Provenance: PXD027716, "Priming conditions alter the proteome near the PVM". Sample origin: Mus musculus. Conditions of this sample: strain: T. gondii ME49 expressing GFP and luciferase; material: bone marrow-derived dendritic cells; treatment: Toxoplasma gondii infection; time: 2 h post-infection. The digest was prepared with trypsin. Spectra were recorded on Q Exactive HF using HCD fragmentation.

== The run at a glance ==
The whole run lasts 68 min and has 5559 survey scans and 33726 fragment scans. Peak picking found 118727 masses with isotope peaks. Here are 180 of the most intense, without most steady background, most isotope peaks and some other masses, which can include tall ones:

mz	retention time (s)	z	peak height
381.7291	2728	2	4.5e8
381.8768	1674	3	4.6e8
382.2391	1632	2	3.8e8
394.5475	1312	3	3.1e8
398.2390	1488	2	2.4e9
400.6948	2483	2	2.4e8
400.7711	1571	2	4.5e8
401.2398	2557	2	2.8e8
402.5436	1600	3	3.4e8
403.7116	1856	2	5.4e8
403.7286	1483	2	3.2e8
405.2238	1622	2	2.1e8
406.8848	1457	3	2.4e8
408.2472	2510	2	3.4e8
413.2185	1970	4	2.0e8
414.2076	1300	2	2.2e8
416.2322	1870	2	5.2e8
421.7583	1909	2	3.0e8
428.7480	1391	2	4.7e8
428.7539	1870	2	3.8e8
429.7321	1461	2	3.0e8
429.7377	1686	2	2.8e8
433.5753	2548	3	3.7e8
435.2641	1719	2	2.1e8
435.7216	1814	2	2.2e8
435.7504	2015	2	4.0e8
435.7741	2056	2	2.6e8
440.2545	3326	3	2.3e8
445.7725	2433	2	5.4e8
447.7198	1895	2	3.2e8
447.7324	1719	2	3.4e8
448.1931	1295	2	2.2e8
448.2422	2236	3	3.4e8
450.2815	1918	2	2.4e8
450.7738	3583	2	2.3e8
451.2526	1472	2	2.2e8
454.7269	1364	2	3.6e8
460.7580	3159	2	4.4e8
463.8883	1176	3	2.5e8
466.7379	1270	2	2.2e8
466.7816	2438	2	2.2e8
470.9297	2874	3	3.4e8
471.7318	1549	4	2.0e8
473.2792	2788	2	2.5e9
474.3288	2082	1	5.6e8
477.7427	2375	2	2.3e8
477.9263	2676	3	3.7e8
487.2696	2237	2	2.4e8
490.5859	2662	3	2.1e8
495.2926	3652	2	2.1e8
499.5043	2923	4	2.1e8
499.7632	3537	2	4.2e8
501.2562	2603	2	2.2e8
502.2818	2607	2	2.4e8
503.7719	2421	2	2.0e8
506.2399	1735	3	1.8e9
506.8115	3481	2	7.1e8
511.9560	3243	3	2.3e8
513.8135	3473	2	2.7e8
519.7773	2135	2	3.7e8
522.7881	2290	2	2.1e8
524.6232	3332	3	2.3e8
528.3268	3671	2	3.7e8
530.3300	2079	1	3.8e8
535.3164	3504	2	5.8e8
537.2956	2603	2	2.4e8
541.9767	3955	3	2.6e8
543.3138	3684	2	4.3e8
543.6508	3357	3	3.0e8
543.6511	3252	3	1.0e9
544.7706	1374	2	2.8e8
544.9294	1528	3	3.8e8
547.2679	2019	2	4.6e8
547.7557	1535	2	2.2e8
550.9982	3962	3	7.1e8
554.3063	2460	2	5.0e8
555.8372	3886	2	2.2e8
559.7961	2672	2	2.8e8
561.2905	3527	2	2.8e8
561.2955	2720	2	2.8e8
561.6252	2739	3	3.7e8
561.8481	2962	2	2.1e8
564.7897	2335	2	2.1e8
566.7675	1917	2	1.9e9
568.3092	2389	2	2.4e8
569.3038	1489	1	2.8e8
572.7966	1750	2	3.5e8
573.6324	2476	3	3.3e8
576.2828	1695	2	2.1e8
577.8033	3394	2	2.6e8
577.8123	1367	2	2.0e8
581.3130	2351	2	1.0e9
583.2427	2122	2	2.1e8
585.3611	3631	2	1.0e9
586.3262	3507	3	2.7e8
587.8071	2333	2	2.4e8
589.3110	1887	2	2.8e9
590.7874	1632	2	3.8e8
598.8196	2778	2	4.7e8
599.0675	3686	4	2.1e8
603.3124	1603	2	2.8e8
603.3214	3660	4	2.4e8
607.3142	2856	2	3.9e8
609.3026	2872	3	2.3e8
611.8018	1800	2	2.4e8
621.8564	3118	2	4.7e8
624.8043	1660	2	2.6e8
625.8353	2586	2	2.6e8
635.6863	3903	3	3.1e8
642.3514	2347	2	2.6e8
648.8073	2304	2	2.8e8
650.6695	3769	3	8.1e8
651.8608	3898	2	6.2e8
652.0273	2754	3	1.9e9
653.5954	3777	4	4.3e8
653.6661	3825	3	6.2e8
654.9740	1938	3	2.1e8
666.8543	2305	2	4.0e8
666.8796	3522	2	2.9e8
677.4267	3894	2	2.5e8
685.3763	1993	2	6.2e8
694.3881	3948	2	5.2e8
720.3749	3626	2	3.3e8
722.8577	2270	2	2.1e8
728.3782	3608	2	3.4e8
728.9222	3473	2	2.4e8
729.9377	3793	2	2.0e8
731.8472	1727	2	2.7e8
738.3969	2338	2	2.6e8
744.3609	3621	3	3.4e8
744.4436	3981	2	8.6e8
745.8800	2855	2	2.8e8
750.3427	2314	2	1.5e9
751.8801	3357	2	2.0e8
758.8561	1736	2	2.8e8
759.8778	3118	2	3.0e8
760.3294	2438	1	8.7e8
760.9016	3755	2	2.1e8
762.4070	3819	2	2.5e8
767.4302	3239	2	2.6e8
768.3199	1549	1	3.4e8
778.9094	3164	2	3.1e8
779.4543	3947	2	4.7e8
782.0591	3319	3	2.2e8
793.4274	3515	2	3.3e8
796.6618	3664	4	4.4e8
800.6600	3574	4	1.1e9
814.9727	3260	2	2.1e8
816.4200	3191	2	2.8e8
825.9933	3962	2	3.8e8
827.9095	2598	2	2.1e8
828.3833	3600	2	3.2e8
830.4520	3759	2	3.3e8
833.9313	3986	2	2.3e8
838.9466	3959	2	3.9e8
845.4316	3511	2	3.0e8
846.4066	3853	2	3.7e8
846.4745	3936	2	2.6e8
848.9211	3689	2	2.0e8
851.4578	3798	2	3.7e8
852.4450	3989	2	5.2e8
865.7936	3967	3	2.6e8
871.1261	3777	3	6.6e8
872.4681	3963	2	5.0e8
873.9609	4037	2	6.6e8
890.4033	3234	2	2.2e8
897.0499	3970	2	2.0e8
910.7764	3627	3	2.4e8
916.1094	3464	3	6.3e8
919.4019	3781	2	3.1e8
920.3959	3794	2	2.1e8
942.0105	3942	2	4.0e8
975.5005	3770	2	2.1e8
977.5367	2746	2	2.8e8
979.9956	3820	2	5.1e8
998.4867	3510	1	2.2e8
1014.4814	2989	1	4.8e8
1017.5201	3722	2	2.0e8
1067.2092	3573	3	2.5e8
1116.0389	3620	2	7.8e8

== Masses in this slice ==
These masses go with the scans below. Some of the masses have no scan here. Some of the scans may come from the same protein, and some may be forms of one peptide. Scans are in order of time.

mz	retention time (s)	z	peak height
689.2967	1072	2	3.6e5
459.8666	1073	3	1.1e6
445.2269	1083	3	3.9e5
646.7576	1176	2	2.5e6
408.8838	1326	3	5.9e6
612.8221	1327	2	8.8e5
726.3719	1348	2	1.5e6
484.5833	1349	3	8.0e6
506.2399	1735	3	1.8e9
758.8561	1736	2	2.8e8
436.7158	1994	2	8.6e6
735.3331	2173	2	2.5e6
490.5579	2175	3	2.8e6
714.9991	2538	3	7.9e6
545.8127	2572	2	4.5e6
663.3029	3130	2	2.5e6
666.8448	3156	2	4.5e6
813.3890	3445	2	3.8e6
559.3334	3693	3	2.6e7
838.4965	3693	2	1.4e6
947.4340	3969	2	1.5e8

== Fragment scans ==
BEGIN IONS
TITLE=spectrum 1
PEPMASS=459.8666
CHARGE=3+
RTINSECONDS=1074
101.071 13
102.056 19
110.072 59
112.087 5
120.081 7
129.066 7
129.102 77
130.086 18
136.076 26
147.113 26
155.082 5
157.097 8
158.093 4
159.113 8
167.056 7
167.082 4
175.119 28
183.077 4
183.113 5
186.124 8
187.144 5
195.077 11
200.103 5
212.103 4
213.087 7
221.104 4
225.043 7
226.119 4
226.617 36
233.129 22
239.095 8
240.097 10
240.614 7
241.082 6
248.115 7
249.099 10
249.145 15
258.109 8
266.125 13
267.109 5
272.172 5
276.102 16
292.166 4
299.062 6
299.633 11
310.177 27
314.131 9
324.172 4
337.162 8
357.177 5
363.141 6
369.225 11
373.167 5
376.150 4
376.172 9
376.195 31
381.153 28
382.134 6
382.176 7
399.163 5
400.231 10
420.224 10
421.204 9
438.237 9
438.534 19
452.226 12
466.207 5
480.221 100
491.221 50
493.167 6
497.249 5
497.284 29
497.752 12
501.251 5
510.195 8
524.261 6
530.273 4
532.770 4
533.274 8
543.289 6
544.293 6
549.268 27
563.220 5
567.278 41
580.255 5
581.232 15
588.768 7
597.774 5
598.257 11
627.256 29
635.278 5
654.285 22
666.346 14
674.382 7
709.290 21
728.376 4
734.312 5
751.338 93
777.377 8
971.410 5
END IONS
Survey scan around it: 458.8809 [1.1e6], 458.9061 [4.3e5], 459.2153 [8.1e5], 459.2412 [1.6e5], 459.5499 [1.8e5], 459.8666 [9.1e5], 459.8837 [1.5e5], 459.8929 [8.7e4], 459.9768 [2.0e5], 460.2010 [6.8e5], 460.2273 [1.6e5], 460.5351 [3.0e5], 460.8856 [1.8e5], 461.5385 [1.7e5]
Putative peptide: HQDVM[Oxidation]PYDSNR (prob. 0.99)
Assigned peaks: immonium Q 101.071 | immonium H 110.072 | immonium R-NH3 112.087 | immonium Y 136.076 | y1-NH3 158.093 | y1 175.119 | b4++ 240.614 | b2-H2O 248.115 | b2-NH3 249.099 | b2 266.125 | b5++ 314.131 | b3-H2O 363.141 | int PYD 376.150 | y6++ 376.172 | y3 376.195 | b3 381.153 | prec-CH4SO+++ 438.534 | a4 452.226 | b4 480.221 | y4 491.221 | b5 627.256 | y5 654.285 | y6-NH3 734.312 | y6 751.338
Looks chimeric with: AQHEDQVEQYK, 3+, precursor 458.88. Ions: y1 147.113 | b2 200.103 | y2 310.177 | b3 337.162 | y3 438.237 | b4 466.207 | y4 567.278 | b5 581.232 | y5 666.346 | b6 709.290

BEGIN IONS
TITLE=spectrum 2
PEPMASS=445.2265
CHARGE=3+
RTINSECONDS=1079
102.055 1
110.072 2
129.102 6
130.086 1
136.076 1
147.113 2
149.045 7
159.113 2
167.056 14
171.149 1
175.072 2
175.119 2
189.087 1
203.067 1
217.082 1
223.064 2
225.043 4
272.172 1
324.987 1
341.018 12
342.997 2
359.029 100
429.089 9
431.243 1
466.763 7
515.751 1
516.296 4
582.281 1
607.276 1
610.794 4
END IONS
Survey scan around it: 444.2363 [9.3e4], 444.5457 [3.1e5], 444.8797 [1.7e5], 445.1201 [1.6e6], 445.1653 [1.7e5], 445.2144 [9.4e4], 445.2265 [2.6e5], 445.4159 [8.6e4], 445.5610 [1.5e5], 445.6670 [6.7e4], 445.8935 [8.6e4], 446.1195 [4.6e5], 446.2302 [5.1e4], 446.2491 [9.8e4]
Putative peptide: VVKEDGVM[Oxidation]SPEK (prob. 0.60)
Assigned peaks: immonium E 102.055 | y1-H2O 129.102 | y1-NH3 130.086 | y1 147.113 | a2 171.149 | y5 607.276

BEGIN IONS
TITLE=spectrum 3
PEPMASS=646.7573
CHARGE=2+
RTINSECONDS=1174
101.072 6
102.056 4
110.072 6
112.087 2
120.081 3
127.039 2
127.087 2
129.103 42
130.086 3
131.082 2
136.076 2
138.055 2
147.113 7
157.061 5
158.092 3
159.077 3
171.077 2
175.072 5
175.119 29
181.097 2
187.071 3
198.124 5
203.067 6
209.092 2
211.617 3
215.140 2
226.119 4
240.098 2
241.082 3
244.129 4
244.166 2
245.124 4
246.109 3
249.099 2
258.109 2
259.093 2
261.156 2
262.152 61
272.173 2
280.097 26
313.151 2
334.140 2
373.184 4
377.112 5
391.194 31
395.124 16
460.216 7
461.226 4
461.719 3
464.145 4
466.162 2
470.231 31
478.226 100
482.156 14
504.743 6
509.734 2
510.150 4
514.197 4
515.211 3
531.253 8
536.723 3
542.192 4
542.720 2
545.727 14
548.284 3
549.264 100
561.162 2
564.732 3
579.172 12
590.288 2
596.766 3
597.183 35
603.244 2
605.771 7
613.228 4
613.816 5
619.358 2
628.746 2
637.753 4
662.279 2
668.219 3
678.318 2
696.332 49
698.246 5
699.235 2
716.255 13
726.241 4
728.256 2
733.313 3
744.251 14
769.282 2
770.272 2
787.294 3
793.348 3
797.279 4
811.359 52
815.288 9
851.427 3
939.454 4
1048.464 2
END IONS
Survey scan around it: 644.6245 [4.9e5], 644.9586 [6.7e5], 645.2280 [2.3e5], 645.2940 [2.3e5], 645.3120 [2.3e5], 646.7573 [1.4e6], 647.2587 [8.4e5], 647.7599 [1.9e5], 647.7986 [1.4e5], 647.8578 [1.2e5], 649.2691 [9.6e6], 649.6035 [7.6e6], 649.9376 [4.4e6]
Putative peptide: SDC[Trioxidation]KDFASESR (prob. 0.90)
Assigned peaks: immonium E 102.056 | immonium R-NH3 112.087 | immonium F 120.081 | int AS-CO 131.082 | y1-NH3 158.092 | int AS 159.077 | a2 175.072 | y1 175.119 | b2 203.067 | int KD 244.129 | y2-NH3 245.124 | y2 262.152 | int C[Trioxidation]K 280.097 | int DFA 334.140 | y3-H2O 373.184 | y3 391.194 | int DC[Trioxidation]K 395.124 | y4-H2O 460.216 | y8-H2O++ 461.226 | y8-NH3++ 461.719 | b4-H2O 464.145 | y8++ 470.231 | y4 478.226 | b4 482.156 | int DC[Trioxidation]KD 510.150 | y5-H2O 531.253 | y9-H2O++ 536.723 | int C[Trioxidation]KDF 542.192 | y9++ 545.727 | y5 549.264 | b5-H2O 579.172 | b5 597.183 | y10++ 603.244 | prec-H2O++ 637.753 | y6-H2O 678.318 | y6 696.332 | a6 716.255 | b6-H2O 726.241 | b6 744.251 | a7 787.294 | y7-H2O 793.348 | b7-H2O 797.279 | y7 811.359 | b7 815.288 | y8 939.454

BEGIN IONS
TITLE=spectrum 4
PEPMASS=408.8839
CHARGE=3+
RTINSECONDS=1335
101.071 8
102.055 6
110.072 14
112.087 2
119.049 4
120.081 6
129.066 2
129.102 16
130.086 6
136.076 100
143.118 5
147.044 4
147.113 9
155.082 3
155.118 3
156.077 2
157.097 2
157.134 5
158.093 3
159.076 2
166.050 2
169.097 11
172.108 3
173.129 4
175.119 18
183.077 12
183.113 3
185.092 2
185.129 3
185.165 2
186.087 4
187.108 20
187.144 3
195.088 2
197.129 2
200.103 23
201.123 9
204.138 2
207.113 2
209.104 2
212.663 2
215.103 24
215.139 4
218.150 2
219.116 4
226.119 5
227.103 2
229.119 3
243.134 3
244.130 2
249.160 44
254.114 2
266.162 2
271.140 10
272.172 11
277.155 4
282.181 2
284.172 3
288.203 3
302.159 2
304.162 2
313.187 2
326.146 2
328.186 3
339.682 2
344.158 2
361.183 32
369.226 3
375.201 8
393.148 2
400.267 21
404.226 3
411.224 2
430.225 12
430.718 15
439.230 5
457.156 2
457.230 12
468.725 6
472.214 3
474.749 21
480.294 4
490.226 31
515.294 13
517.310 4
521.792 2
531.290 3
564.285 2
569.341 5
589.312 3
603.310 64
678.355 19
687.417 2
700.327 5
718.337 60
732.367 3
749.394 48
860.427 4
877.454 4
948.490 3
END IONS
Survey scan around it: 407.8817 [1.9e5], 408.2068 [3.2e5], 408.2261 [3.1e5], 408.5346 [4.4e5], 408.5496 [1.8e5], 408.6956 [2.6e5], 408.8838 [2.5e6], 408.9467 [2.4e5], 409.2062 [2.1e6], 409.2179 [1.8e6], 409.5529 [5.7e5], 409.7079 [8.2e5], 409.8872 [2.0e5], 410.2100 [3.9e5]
Putative peptide: YIAQAYDKPR (prob. 0.99)
Assigned peaks: immonium Q 101.071 | immonium R-NH3 112.087 | immonium Y 136.076 | int IA-CO 157.134 | y1-NH3 158.093 | int AQ-CO 172.108 | y1 175.119 | int IA 185.129 | int AQ 200.103 | int DK 244.130 | a2 249.160 | int AQA 271.140 | y2 272.172 | b2 277.155 | int IAQ 313.187 | y5++ 339.682 | y6++ 375.201 | y3 400.267 | y7-H2O++ 430.225 | y7-NH3++ 430.718 | y7++ 439.230 | b8-NH3++ 468.725 | y8++ 474.749 | y4 515.294 | y9++ 531.290 | y5 678.355 | y6-NH3 732.367 | y6 749.394 | y7-NH3 860.427 | y7 877.454 | y8 948.490

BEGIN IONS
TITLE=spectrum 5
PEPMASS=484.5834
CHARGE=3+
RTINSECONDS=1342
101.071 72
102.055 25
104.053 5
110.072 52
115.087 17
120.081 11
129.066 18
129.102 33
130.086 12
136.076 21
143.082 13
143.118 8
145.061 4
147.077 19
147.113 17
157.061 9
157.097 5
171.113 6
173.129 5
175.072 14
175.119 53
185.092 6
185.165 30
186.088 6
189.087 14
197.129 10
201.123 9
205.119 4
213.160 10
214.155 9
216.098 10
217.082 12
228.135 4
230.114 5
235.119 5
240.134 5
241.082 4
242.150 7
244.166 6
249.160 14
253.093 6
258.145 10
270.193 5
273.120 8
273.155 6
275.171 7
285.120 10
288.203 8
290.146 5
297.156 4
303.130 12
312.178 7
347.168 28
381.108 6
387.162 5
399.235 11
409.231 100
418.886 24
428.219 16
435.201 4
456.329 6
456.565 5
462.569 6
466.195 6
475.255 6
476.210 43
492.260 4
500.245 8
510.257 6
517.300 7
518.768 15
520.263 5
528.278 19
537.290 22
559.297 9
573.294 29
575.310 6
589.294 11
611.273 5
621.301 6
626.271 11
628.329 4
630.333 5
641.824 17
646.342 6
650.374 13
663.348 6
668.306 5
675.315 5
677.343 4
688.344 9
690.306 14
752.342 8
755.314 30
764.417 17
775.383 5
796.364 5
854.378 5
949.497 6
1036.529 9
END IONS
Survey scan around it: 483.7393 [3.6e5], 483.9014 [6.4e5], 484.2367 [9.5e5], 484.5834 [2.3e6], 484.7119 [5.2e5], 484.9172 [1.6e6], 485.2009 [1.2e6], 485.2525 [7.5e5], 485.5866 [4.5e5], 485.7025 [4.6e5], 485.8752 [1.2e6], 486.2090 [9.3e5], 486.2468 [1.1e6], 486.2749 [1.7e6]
Putative peptide: SSQISGQNLQPHR (prob. 0.99)
Assigned peaks: immonium Q 101.071 | immonium H 110.072 | a2 147.077 | b2-H2O 157.061 | b2 175.072 | y1 175.119 | y3++ 205.119 | int ISG-H2O 240.134 | int ISG 258.145 | int SGQ 273.120 | b3-H2O 285.120 | b3 303.130 | y2 312.178 | int SGQN 387.162 | y3 409.231 | y8++ 475.255 | y9-NH3++ 510.257 | y9++ 518.768 | y4-NH3 520.263 | y4 537.290 | y10++ 575.310 | y11-H2O++ 630.333 | y5 650.374 | y6 764.417 | y8 949.497 | y9 1036.529

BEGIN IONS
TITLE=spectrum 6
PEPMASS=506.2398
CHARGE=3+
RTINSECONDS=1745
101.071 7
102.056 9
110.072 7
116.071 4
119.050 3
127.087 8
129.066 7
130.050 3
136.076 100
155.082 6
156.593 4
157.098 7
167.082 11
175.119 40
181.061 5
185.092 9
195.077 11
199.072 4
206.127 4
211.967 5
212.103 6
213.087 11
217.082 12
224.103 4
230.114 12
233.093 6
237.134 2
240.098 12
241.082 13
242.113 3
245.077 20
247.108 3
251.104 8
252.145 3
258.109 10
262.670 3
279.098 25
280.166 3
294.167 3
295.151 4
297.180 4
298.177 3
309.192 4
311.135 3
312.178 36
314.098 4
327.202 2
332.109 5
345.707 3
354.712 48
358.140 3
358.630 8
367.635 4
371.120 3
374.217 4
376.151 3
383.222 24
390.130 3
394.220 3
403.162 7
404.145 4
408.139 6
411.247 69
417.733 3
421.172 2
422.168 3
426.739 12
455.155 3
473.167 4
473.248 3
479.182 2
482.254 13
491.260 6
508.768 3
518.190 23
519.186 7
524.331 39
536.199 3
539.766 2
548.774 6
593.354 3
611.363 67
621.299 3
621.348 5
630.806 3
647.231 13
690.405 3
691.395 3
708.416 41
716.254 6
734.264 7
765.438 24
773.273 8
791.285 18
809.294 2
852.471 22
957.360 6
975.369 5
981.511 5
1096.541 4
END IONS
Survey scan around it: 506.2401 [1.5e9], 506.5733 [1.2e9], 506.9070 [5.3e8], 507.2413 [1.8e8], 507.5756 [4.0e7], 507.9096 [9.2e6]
Putative peptide: QEYDESGPSIVHR (prob. 0.99)
Assigned peaks: a1 101.071 | immonium E 102.056 | immonium H 110.072 | int GP-CO 127.087 | immonium Y 136.076 | int GP 155.082 | y2++ 156.593 | int PS-CO 157.098 | int PS-H2O 167.082 | y1 175.119 | int PS 185.092 | int ES-H2O 199.072 | y3++ 206.127 | int ES 217.082 | int SGP-H2O 224.103 | a2 230.114 | int VH 237.134 | b2-H2O 240.098 | b2-NH3 241.082 | int SGP 242.113 | int DE 245.077 | int YD-CO 251.104 | b2 258.109 | y4++ 262.670 | int YD 279.098 | int PSI-H2O 280.166 | y2-H2O 294.167 | y2-NH3 295.151 | y5-H2O++ 297.180 | int PSI 298.177 | y2 312.178 | int DES-H2O 314.098 | int DES 332.109 | y6-H2O++ 345.707 | y6++ 354.712 | y7-H2O++ 374.217 | y7++ 383.222 | int EYD-H2O 390.130 | y3-NH3 394.220 | b3-H2O 403.162 | b3-NH3 404.145 | int EYD 408.139 | y3 411.247 | y8-H2O++ 417.733 | b3 421.172 | y8++ 426.739 | y9-H2O++ 482.254 | y9++ 491.260 | b4-H2O 518.190 | y4 524.331 | b4 536.199 | y10-H2O++ 539.766 | y10++ 548.774 | y5-H2O 593.354 | y5 611.363 | y11-H2O++ 621.299 | b5-H2O 647.231 | y6-H2O 690.405 | y6-NH3 691.395 | y6 708.416 | b6-H2O 734.264 | y7 765.438 | b7-H2O 791.285 | b7 809.294 | y8 852.471 | b9-H2O 975.369 | y9 981.511 | y10 1096.541

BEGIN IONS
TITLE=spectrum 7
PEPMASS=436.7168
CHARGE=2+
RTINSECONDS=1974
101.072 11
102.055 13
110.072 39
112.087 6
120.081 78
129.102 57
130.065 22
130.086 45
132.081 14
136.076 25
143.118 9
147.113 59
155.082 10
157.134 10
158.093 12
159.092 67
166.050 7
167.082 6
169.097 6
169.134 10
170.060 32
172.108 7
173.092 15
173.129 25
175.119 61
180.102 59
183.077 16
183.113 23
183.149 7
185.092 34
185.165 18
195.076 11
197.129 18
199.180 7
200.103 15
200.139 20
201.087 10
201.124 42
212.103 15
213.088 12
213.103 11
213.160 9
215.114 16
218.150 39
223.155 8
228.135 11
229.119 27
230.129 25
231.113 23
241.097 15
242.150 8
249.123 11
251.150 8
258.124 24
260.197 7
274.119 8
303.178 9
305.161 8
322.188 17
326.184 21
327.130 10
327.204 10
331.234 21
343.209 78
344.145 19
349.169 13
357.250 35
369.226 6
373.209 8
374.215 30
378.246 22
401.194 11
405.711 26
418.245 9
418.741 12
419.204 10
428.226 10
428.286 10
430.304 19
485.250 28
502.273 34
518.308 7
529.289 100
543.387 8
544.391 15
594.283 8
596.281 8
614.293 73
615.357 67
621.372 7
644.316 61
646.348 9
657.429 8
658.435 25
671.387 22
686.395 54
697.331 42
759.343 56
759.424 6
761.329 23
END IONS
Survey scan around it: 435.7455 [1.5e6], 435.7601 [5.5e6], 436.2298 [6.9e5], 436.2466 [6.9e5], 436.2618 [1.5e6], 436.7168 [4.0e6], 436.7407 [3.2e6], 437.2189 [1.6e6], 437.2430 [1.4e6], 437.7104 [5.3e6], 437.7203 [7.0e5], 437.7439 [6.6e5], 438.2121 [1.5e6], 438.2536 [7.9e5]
Putative peptide: LDDWPAR (prob. 0.99)
Assigned peaks: immonium R-NH3 112.087 | y1-NH3 158.093 | immonium W 159.092 | y1 175.119 | a2 201.124 | b2 229.119 | y3-NH3 326.184 | y3 343.209 | b3 344.145 | y4 529.289 | y5 644.316 | y6 759.343
Looks chimeric with: DPNIVIAK, 2+, precursor 435.26. Ions: y1 147.113 | b2 213.088 | y2 218.150 | b3 327.130 | y3 331.234 | y4 430.304 | y5 543.387 | y6 657.429

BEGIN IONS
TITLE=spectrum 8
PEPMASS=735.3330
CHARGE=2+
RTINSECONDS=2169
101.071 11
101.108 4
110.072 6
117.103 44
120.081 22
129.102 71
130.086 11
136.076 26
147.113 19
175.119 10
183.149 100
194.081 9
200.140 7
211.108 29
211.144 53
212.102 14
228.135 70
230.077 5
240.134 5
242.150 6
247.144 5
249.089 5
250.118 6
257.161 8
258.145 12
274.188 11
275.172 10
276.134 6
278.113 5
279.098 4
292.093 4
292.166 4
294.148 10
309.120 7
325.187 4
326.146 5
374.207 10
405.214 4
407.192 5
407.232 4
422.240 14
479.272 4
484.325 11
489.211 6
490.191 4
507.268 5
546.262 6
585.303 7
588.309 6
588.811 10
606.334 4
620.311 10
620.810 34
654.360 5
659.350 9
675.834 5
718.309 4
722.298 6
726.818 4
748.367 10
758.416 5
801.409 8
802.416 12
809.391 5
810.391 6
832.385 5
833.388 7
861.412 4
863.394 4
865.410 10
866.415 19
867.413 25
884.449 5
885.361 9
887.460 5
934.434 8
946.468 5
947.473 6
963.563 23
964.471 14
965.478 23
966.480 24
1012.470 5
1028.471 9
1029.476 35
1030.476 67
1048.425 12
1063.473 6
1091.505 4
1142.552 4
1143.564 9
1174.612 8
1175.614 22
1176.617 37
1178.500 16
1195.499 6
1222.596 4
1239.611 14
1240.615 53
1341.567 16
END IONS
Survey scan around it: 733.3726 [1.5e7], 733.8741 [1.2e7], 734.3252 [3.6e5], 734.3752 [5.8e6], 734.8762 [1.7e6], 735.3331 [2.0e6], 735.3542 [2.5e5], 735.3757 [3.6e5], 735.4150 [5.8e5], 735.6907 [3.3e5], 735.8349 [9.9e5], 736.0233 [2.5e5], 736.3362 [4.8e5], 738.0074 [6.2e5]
Putative peptide: KYDEADYYFQK (prob. 0.99)
Assigned peaks: immonium Q 101.071 | a1 101.108 | immonium F 120.081 | y1-H2O 129.102 | y1-NH3 130.086 | immonium Y 136.076 | y1 147.113 | y2-H2O 257.161 | y2-NH3 258.145 | y2 275.172 | b2 292.166 | y3-NH3 405.214 | b3 407.192 | y3 422.240 | y4 585.303 | b6 722.298 | prec-NH3++ 726.818 | y5 748.367 | y6 863.394 | b7 885.361 | y7 934.434 | b8 1048.425 | y8 1063.473 | y9 1178.500 | b9 1195.499 | y10 1341.567

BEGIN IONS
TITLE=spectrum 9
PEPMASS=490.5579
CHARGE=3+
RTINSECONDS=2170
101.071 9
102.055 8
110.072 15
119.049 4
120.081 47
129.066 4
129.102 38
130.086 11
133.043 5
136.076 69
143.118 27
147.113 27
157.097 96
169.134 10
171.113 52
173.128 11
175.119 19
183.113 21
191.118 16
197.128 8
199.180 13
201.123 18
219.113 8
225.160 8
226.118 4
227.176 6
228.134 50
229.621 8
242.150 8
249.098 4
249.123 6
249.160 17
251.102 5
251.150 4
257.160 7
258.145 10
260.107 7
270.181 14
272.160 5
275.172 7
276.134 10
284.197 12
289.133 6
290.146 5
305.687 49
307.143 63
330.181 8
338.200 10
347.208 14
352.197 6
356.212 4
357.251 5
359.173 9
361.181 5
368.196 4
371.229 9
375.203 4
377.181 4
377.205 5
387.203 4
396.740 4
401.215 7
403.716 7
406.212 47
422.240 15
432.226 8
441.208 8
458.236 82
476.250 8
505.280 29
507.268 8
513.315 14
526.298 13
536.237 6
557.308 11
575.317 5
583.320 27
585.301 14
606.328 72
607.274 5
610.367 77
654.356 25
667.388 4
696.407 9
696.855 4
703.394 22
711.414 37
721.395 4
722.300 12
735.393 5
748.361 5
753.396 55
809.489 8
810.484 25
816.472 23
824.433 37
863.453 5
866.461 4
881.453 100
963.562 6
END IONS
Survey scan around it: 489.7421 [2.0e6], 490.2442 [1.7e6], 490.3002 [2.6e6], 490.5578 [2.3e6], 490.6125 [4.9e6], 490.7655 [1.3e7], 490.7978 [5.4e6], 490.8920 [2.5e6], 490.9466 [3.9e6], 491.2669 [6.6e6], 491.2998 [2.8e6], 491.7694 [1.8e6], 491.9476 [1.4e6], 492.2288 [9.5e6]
The same neutral mass as scan 8, at another charge and at about the same time. The peaks in common include scan 8's b6, y1, y2, y3, y4 and y5.
Putative peptide: KYDEADYYFQK (prob. 0.90)
Assigned peaks: immonium Q 101.071 | immonium E 102.055 | immonium F 120.081 | y1-H2O 129.102 | y1-NH3 130.086 | immonium Y 136.076 | y1 147.113 | y2-H2O 257.160 | y2-NH3 258.145 | b4-NH3++ 260.107 | y2 275.172 | y3 422.240 | b4 536.237 | y4 585.301 | b5 607.274 | b6 722.300 | y5 748.361
Looks chimeric with: VGAFTVVC[Carbamidomethyl]K, 2+, precursor 490.77. Ions: b2 157.097 | b3 228.134 | y2 307.143 | b4 375.203 | y3 406.212 | b5 476.250 | y4 505.280 | b6 575.317 | y5 606.328 | y6 753.396 | y7 824.433 | y8 881.453

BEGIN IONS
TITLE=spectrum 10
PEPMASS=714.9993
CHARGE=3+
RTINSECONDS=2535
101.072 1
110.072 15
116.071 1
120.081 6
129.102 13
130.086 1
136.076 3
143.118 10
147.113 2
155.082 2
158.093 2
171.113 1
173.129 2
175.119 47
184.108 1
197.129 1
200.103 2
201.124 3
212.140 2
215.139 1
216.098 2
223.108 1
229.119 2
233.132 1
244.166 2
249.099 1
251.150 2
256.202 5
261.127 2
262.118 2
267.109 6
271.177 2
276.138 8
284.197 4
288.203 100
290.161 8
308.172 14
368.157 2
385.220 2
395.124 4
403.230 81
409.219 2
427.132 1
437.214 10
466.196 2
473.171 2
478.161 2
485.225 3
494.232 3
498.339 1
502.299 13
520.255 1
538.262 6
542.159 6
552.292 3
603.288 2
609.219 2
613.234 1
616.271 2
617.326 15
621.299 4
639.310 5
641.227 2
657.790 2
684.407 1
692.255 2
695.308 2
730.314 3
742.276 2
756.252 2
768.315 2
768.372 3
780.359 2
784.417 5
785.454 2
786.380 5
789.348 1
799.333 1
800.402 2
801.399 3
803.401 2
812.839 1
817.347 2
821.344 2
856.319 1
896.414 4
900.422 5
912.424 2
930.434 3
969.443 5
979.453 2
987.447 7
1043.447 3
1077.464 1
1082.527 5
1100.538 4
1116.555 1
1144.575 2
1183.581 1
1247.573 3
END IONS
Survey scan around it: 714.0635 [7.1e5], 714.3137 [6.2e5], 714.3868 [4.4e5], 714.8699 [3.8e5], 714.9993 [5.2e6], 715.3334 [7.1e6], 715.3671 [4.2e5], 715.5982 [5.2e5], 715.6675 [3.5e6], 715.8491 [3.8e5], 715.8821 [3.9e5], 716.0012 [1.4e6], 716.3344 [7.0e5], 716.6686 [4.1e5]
Putative peptide: GIHETTFNSIM[Oxidation]KC[Trioxidation]DVDIR (prob. 0.65)
Assigned peaks: immonium H 110.072 | immonium F 120.081 | a2 143.118 | y1-NH3 158.093 | b2 171.113 | int SI-CO 173.129 | y1 175.119 | int SI 201.124 | int DI 229.119 | int IM[Oxidation]-CO 233.132 | int HE-H2O 249.099 | int IH 251.150 | int IM[Oxidation] 261.127 | int FN 262.118 | int HE 267.109 | y2-NH3 271.177 | int M[Oxidation]K 276.138 | y2 288.203 | b3-H2O 290.161 | b3 308.172 | int HET 368.157 | y3-H2O 385.220 | int KC[Trioxidation]D 395.124 | y3 403.230 | a4 409.219 | int M[Oxidation]KC[Trioxidation] 427.132 | b4 437.214 | b9-H2O++ 485.225 | b9++ 494.232 | y4 502.299 | b5-H2O 520.255 | b5 538.262 | int M[Oxidation]KC[Trioxidation]D 542.159 | y5 617.326 | b6-H2O 621.299 | b6 639.310 | y6 768.315 | b7-H2O 768.372 | b7 786.380 | b14-NH3++ 812.839 | b14++ 821.344 | y7 896.414 | b8 900.422 | b9-H2O 969.443 | y8-CH4SO 979.453 | b9 987.447 | y8 1043.447 | b10-H2O 1082.527 | b10 1100.538 | b11-CH4SO 1183.581 | b11 1247.573

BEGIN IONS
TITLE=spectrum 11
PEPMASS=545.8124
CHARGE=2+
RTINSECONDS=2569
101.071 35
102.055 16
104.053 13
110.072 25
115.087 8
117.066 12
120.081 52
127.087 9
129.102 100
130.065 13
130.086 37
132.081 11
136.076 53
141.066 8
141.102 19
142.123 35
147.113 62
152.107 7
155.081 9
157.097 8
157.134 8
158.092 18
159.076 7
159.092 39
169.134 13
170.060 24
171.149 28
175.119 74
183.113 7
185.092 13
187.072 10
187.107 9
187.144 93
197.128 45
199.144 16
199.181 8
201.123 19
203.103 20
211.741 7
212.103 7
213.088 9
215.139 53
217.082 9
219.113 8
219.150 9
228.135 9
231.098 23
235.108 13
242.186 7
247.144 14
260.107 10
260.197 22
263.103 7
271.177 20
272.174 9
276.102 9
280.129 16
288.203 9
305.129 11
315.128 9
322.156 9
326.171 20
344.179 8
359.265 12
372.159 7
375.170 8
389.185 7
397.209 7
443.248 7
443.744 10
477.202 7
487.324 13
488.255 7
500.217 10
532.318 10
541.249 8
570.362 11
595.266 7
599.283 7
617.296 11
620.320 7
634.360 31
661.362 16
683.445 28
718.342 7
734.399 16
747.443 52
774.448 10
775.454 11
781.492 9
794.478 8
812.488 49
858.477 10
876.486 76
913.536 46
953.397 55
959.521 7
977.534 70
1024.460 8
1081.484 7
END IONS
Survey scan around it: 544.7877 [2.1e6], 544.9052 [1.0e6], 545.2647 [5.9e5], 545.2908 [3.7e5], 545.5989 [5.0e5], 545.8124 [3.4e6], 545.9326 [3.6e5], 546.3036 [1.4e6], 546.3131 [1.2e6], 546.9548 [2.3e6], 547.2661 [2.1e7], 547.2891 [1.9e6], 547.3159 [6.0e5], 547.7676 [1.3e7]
Putative peptide: ITELM[Oxidation]QVLK (prob. 0.99)
Assigned peaks: immonium Q 101.071 | immonium E 102.055 | immonium M 104.053 | y1-H2O 129.102 | y1-NH3 130.086 | y1 147.113 | a2 187.144 | b2-H2O 197.128 | b2 215.139 | y2-H2O 242.186 | y2 260.197 | b3-H2O 326.171 | b3 344.179 | y3 359.265 | int M[Oxidation]QV 375.170 | int LM[Oxidation]Q 389.185 | y4 487.324 | int LM[Oxidation]QV 488.255 | y5-CH4SO 570.362 | y5 634.360 | y6-CH4SO 683.445 | y6 747.443 | y7-CH4SO 812.488 | y7-H2O 858.477 | y7 876.486 | y8-CH4SO 913.536 | y8-H2O 959.521 | y8 977.534

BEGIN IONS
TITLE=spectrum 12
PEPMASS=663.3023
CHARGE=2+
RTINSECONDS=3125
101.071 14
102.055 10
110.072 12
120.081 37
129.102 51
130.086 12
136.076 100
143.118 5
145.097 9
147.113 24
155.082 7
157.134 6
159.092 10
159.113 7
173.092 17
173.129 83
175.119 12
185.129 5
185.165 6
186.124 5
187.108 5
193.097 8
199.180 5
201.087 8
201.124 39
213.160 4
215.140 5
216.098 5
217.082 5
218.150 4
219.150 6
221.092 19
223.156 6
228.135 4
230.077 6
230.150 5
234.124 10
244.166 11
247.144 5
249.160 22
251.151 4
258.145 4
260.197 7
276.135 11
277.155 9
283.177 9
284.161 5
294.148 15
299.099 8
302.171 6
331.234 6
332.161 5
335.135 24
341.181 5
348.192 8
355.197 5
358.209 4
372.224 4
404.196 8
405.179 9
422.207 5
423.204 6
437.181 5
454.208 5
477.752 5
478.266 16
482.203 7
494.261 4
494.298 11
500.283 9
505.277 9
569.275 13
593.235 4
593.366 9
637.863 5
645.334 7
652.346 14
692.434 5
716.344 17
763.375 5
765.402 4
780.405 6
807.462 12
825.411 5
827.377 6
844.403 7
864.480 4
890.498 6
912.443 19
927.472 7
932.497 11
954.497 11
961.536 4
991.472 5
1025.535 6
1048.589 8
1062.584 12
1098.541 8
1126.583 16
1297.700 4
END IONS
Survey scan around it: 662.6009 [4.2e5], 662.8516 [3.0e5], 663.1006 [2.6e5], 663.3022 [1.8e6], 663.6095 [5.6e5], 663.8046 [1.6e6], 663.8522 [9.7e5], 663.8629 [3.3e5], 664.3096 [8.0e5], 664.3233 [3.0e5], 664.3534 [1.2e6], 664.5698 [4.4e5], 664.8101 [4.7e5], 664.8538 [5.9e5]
Putative peptide: YGNFQFFQM[Oxidation]K (prob. 0.99)
Assigned peaks: immonium Q 101.071 | immonium F 120.081 | y1-H2O 129.102 | y1-NH3 130.086 | immonium Y 136.076 | y1 147.113 | a2 193.097 | b2 221.092 | y2-CH4SO 230.150 | y2 294.148 | b3 335.135 | y3-CH4SO 358.209 | y3-H2O 404.196 | y3-NH3 405.179 | y3 422.207 | int FQF 423.204 | a4 454.208 | b4 482.203 | y4-CH4SO 505.277 | y4 569.275 | b5-NH3 593.235 | y5-CH4SO 652.346 | y5 716.344 | y6-CH4SO 780.405 | y6-NH3 827.377 | y6 844.403 | y7-CH4SO 927.472 | y7 991.472 | y9-CH4SO 1098.541
Looks chimeric with: TVTAM[Oxidation]DVVYALK, 2+, precursor 663.85. Ions: b2 201.124 | y2 260.197 | b3 302.171 | y3 331.234 | y4 494.298 | y5 593.366 | y6 692.434 | y7 807.462 | y8 954.497 | y9 1025.535 | y10 1126.583

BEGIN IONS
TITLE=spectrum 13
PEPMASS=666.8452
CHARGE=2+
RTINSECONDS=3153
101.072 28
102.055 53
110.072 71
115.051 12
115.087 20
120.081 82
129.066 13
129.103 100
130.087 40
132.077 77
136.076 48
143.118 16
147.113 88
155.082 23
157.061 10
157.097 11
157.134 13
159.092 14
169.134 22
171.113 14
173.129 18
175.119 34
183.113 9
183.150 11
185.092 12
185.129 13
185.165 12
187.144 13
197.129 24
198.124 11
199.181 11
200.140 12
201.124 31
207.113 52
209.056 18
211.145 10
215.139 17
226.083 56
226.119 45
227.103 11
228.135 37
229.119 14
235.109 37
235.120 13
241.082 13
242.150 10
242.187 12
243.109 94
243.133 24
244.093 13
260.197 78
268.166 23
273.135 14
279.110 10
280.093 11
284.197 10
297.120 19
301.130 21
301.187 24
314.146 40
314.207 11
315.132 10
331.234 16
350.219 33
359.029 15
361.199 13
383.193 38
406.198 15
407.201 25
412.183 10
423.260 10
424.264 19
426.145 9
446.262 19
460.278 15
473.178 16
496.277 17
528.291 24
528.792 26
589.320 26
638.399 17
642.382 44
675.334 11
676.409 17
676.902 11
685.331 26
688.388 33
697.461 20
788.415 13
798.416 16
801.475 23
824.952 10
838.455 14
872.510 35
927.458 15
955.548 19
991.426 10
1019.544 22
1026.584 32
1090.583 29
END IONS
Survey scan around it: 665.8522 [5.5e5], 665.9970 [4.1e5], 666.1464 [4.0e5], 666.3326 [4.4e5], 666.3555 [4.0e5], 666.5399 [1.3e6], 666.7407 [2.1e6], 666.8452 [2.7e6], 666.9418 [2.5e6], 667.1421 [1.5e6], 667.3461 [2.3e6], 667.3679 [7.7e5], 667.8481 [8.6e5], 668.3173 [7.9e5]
Putative peptide: NQAM[Oxidation]ALVEEALK (prob. 0.99)
Assigned peaks: immonium Q 101.072 | immonium E 102.055 | y1-H2O 129.103 | y1-NH3 130.087 | y1 147.113 | b2-NH3 226.083 | y2-H2O 242.187 | b2 243.109 | y2 260.197 | int ALV 284.197 | b3-NH3 297.120 | b3 314.146 | y3-NH3 314.207 | y3 331.234 | y4 460.278 | y5 589.320 | y6 688.388 | y7 801.475 | y8 872.510 | y9-CH4SO 955.548 | y9 1019.544 | y10-CH4SO 1026.584 | y10 1090.583

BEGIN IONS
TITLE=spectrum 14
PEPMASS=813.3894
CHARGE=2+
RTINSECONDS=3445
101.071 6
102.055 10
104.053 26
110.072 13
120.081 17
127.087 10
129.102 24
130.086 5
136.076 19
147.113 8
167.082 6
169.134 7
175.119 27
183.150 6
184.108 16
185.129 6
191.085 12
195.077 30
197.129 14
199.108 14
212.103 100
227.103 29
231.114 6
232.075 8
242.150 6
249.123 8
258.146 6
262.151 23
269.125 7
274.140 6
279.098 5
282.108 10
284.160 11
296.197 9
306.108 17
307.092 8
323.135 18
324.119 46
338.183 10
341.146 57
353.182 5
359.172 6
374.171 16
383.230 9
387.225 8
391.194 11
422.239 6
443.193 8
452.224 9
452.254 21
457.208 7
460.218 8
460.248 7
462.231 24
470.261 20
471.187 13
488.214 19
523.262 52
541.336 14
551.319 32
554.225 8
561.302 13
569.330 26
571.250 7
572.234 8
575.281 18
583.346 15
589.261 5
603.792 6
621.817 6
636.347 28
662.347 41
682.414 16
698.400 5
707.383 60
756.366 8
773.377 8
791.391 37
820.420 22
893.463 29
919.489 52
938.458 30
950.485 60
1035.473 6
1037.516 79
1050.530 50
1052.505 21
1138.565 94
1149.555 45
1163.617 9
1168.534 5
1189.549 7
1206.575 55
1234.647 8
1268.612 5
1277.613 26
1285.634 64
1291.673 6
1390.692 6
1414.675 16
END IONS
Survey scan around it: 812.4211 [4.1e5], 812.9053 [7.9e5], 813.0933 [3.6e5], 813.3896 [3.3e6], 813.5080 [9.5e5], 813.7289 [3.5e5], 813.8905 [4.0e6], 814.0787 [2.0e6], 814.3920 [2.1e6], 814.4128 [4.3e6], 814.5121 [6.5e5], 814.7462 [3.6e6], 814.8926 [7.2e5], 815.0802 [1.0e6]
Putative peptide: NPEFTSGWAIANYR (prob. 0.99)
Assigned peaks: immonium E 102.055 | immonium F 120.081 | immonium Y 136.076 | y1 175.119 | a2 184.108 | int AI 185.129 | b2-NH3 195.077 | int PE-CO 199.108 | b2 212.103 | int PE 227.103 | int FT-H2O 231.114 | int FT 249.123 | b3-H2O 323.135 | b3-NH3 324.119 | y2 338.183 | b3 341.146 | int PEF 374.171 | y3 452.224 | a4 460.218 | b4-NH3 471.187 | b4 488.214 | y4 523.262 | b5-H2O 571.250 | b5-NH3 572.234 | b5 589.261 | y5 636.347 | y6 707.383 | y13++ 756.366 | y7 893.463 | y8 950.485 | y9 1037.516 | y10 1138.565 | y11-NH3 1268.612 | y11 1285.634 | y12 1414.675

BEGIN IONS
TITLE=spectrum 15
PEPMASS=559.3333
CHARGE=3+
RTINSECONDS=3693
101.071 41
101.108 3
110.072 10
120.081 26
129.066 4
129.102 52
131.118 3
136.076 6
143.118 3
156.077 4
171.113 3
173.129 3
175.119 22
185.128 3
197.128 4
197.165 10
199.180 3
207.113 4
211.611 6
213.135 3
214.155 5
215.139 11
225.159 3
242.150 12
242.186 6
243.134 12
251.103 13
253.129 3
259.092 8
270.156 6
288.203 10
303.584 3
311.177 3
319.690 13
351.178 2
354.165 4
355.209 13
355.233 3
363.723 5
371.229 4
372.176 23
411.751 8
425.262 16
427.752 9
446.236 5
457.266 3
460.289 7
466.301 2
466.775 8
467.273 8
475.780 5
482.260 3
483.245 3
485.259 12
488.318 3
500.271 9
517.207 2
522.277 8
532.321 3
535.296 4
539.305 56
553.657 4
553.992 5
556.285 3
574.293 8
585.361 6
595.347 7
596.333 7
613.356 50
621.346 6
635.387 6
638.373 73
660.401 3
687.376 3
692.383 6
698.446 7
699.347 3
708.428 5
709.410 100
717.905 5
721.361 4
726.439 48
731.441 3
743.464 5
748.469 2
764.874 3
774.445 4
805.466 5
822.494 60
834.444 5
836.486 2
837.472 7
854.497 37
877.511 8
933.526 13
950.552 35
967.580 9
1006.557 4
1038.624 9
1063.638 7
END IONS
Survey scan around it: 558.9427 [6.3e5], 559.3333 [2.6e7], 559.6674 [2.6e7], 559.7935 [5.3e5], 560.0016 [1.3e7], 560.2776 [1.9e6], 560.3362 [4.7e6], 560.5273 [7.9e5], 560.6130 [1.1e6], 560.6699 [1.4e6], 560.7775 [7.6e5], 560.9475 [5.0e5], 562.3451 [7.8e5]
Putative peptide: KLEELIQLAVNHLR (prob. 0.99)
Assigned peaks: immonium Q 101.071 | a1 101.108 | immonium H 110.072 | int AV-CO 143.118 | int AV 171.113 | y1 175.119 | int LA 185.128 | y3++ 213.135 | int IQ-CO 214.155 | int LE-CO 215.139 | b2-NH3 225.159 | int IQ 242.150 | b2 242.186 | int LE 243.134 | int EE 259.092 | y4++ 270.156 | y2 288.203 | y5-NH3++ 311.177 | y5++ 319.690 | int VNH 351.178 | int LEE-H2O 354.165 | y6++ 355.209 | int LIQ 355.233 | b6++ 363.723 | b3 371.229 | int LEE 372.176 | y7++ 411.751 | y3 425.262 | b7++ 427.752 | y8++ 475.780 | b4-H2O 482.260 | b4-NH3 483.245 | int LEEL 485.259 | b4 500.271 | y4-NH3 522.277 | y9++ 532.321 | y4 539.305 | prec-NH3+++ 553.657 | prec-NH3+++ M+1 553.992 | a5 585.361 | b5-H2O 595.347 | b5-NH3 596.333 | b5 613.356 | y5-NH3 621.346 | y5 638.373 | y6-NH3 692.383 | a6 698.446 | b6-H2O 708.428 | y6 709.410 | y12++ 717.905 | b6 726.439 | y13++ 774.445 | y7-NH3 805.466 | y7 822.494 | b7-H2O 836.486 | b7-NH3 837.472 | b7 854.497 | y8-NH3 933.526 | y8 950.552 | b8 967.580 | b9 1038.624 | y9 1063.638

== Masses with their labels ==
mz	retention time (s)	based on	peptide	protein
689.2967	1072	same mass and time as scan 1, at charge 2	HQDVM[Oxidation]PYDSNR	Ptpn23
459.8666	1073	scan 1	HQDVM[Oxidation]PYDSNR	Ptpn23
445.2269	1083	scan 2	VVKEDGVM[Oxidation]SPEK (uncertain)	Rtn4, if the peptide is right
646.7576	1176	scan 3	SDC[Trioxidation]KDFASESR	Trap1
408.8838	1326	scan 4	YIAQAYDKPR	Trap1
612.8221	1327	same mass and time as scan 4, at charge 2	YIAQAYDKPR	Trap1
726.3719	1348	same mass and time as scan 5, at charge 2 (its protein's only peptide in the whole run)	SSQISGQNLQPHR	Clec4e (rests on one peptide)
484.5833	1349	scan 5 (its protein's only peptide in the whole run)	SSQISGQNLQPHR	Clec4e (rests on one peptide)
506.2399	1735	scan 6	QEYDESGPSIVHR	Actb (or a close relative)
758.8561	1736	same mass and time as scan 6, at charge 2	QEYDESGPSIVHR	Actb (or a close relative)
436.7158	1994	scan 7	LDDWPAR	Ifit2
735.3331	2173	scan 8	KYDEADYYFQK	Ifit2
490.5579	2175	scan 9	KYDEADYYFQK	Ifit2
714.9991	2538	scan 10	GIHETTFNSIM[Oxidation]KC[Trioxidation]DVDIR (uncertain)	Actb (or a close relative), if the peptide is right
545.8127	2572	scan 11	ITELM[Oxidation]QVLK	Abcd3
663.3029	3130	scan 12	YGNFQFFQM[Oxidation]K	Ifit2
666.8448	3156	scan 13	NQAM[Oxidation]ALVEEALK	Ifit2
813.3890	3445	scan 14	NPEFTSGWAIANYR	a variant or close relative of Ifit2
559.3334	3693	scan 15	KLEELIQLAVNHLR	Ifit2
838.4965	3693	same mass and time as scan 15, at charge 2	KLEELIQLAVNHLR	Ifit2
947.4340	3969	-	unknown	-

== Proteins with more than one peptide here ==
- Scans 3 and 4: 2 peptides of Heat shock protein 75 kDa, mitochondrial (Trap1, Q9CQN1). These scans cover residues 261-271 and 319-328 of its 706 residues.
- Scans 7, 8, 9, 12, 13, 14 and 15: 6 peptides of Interferon-induced protein with tetratricopeptide repeats 2 (Ifit2, Q64112) or of its close relatives.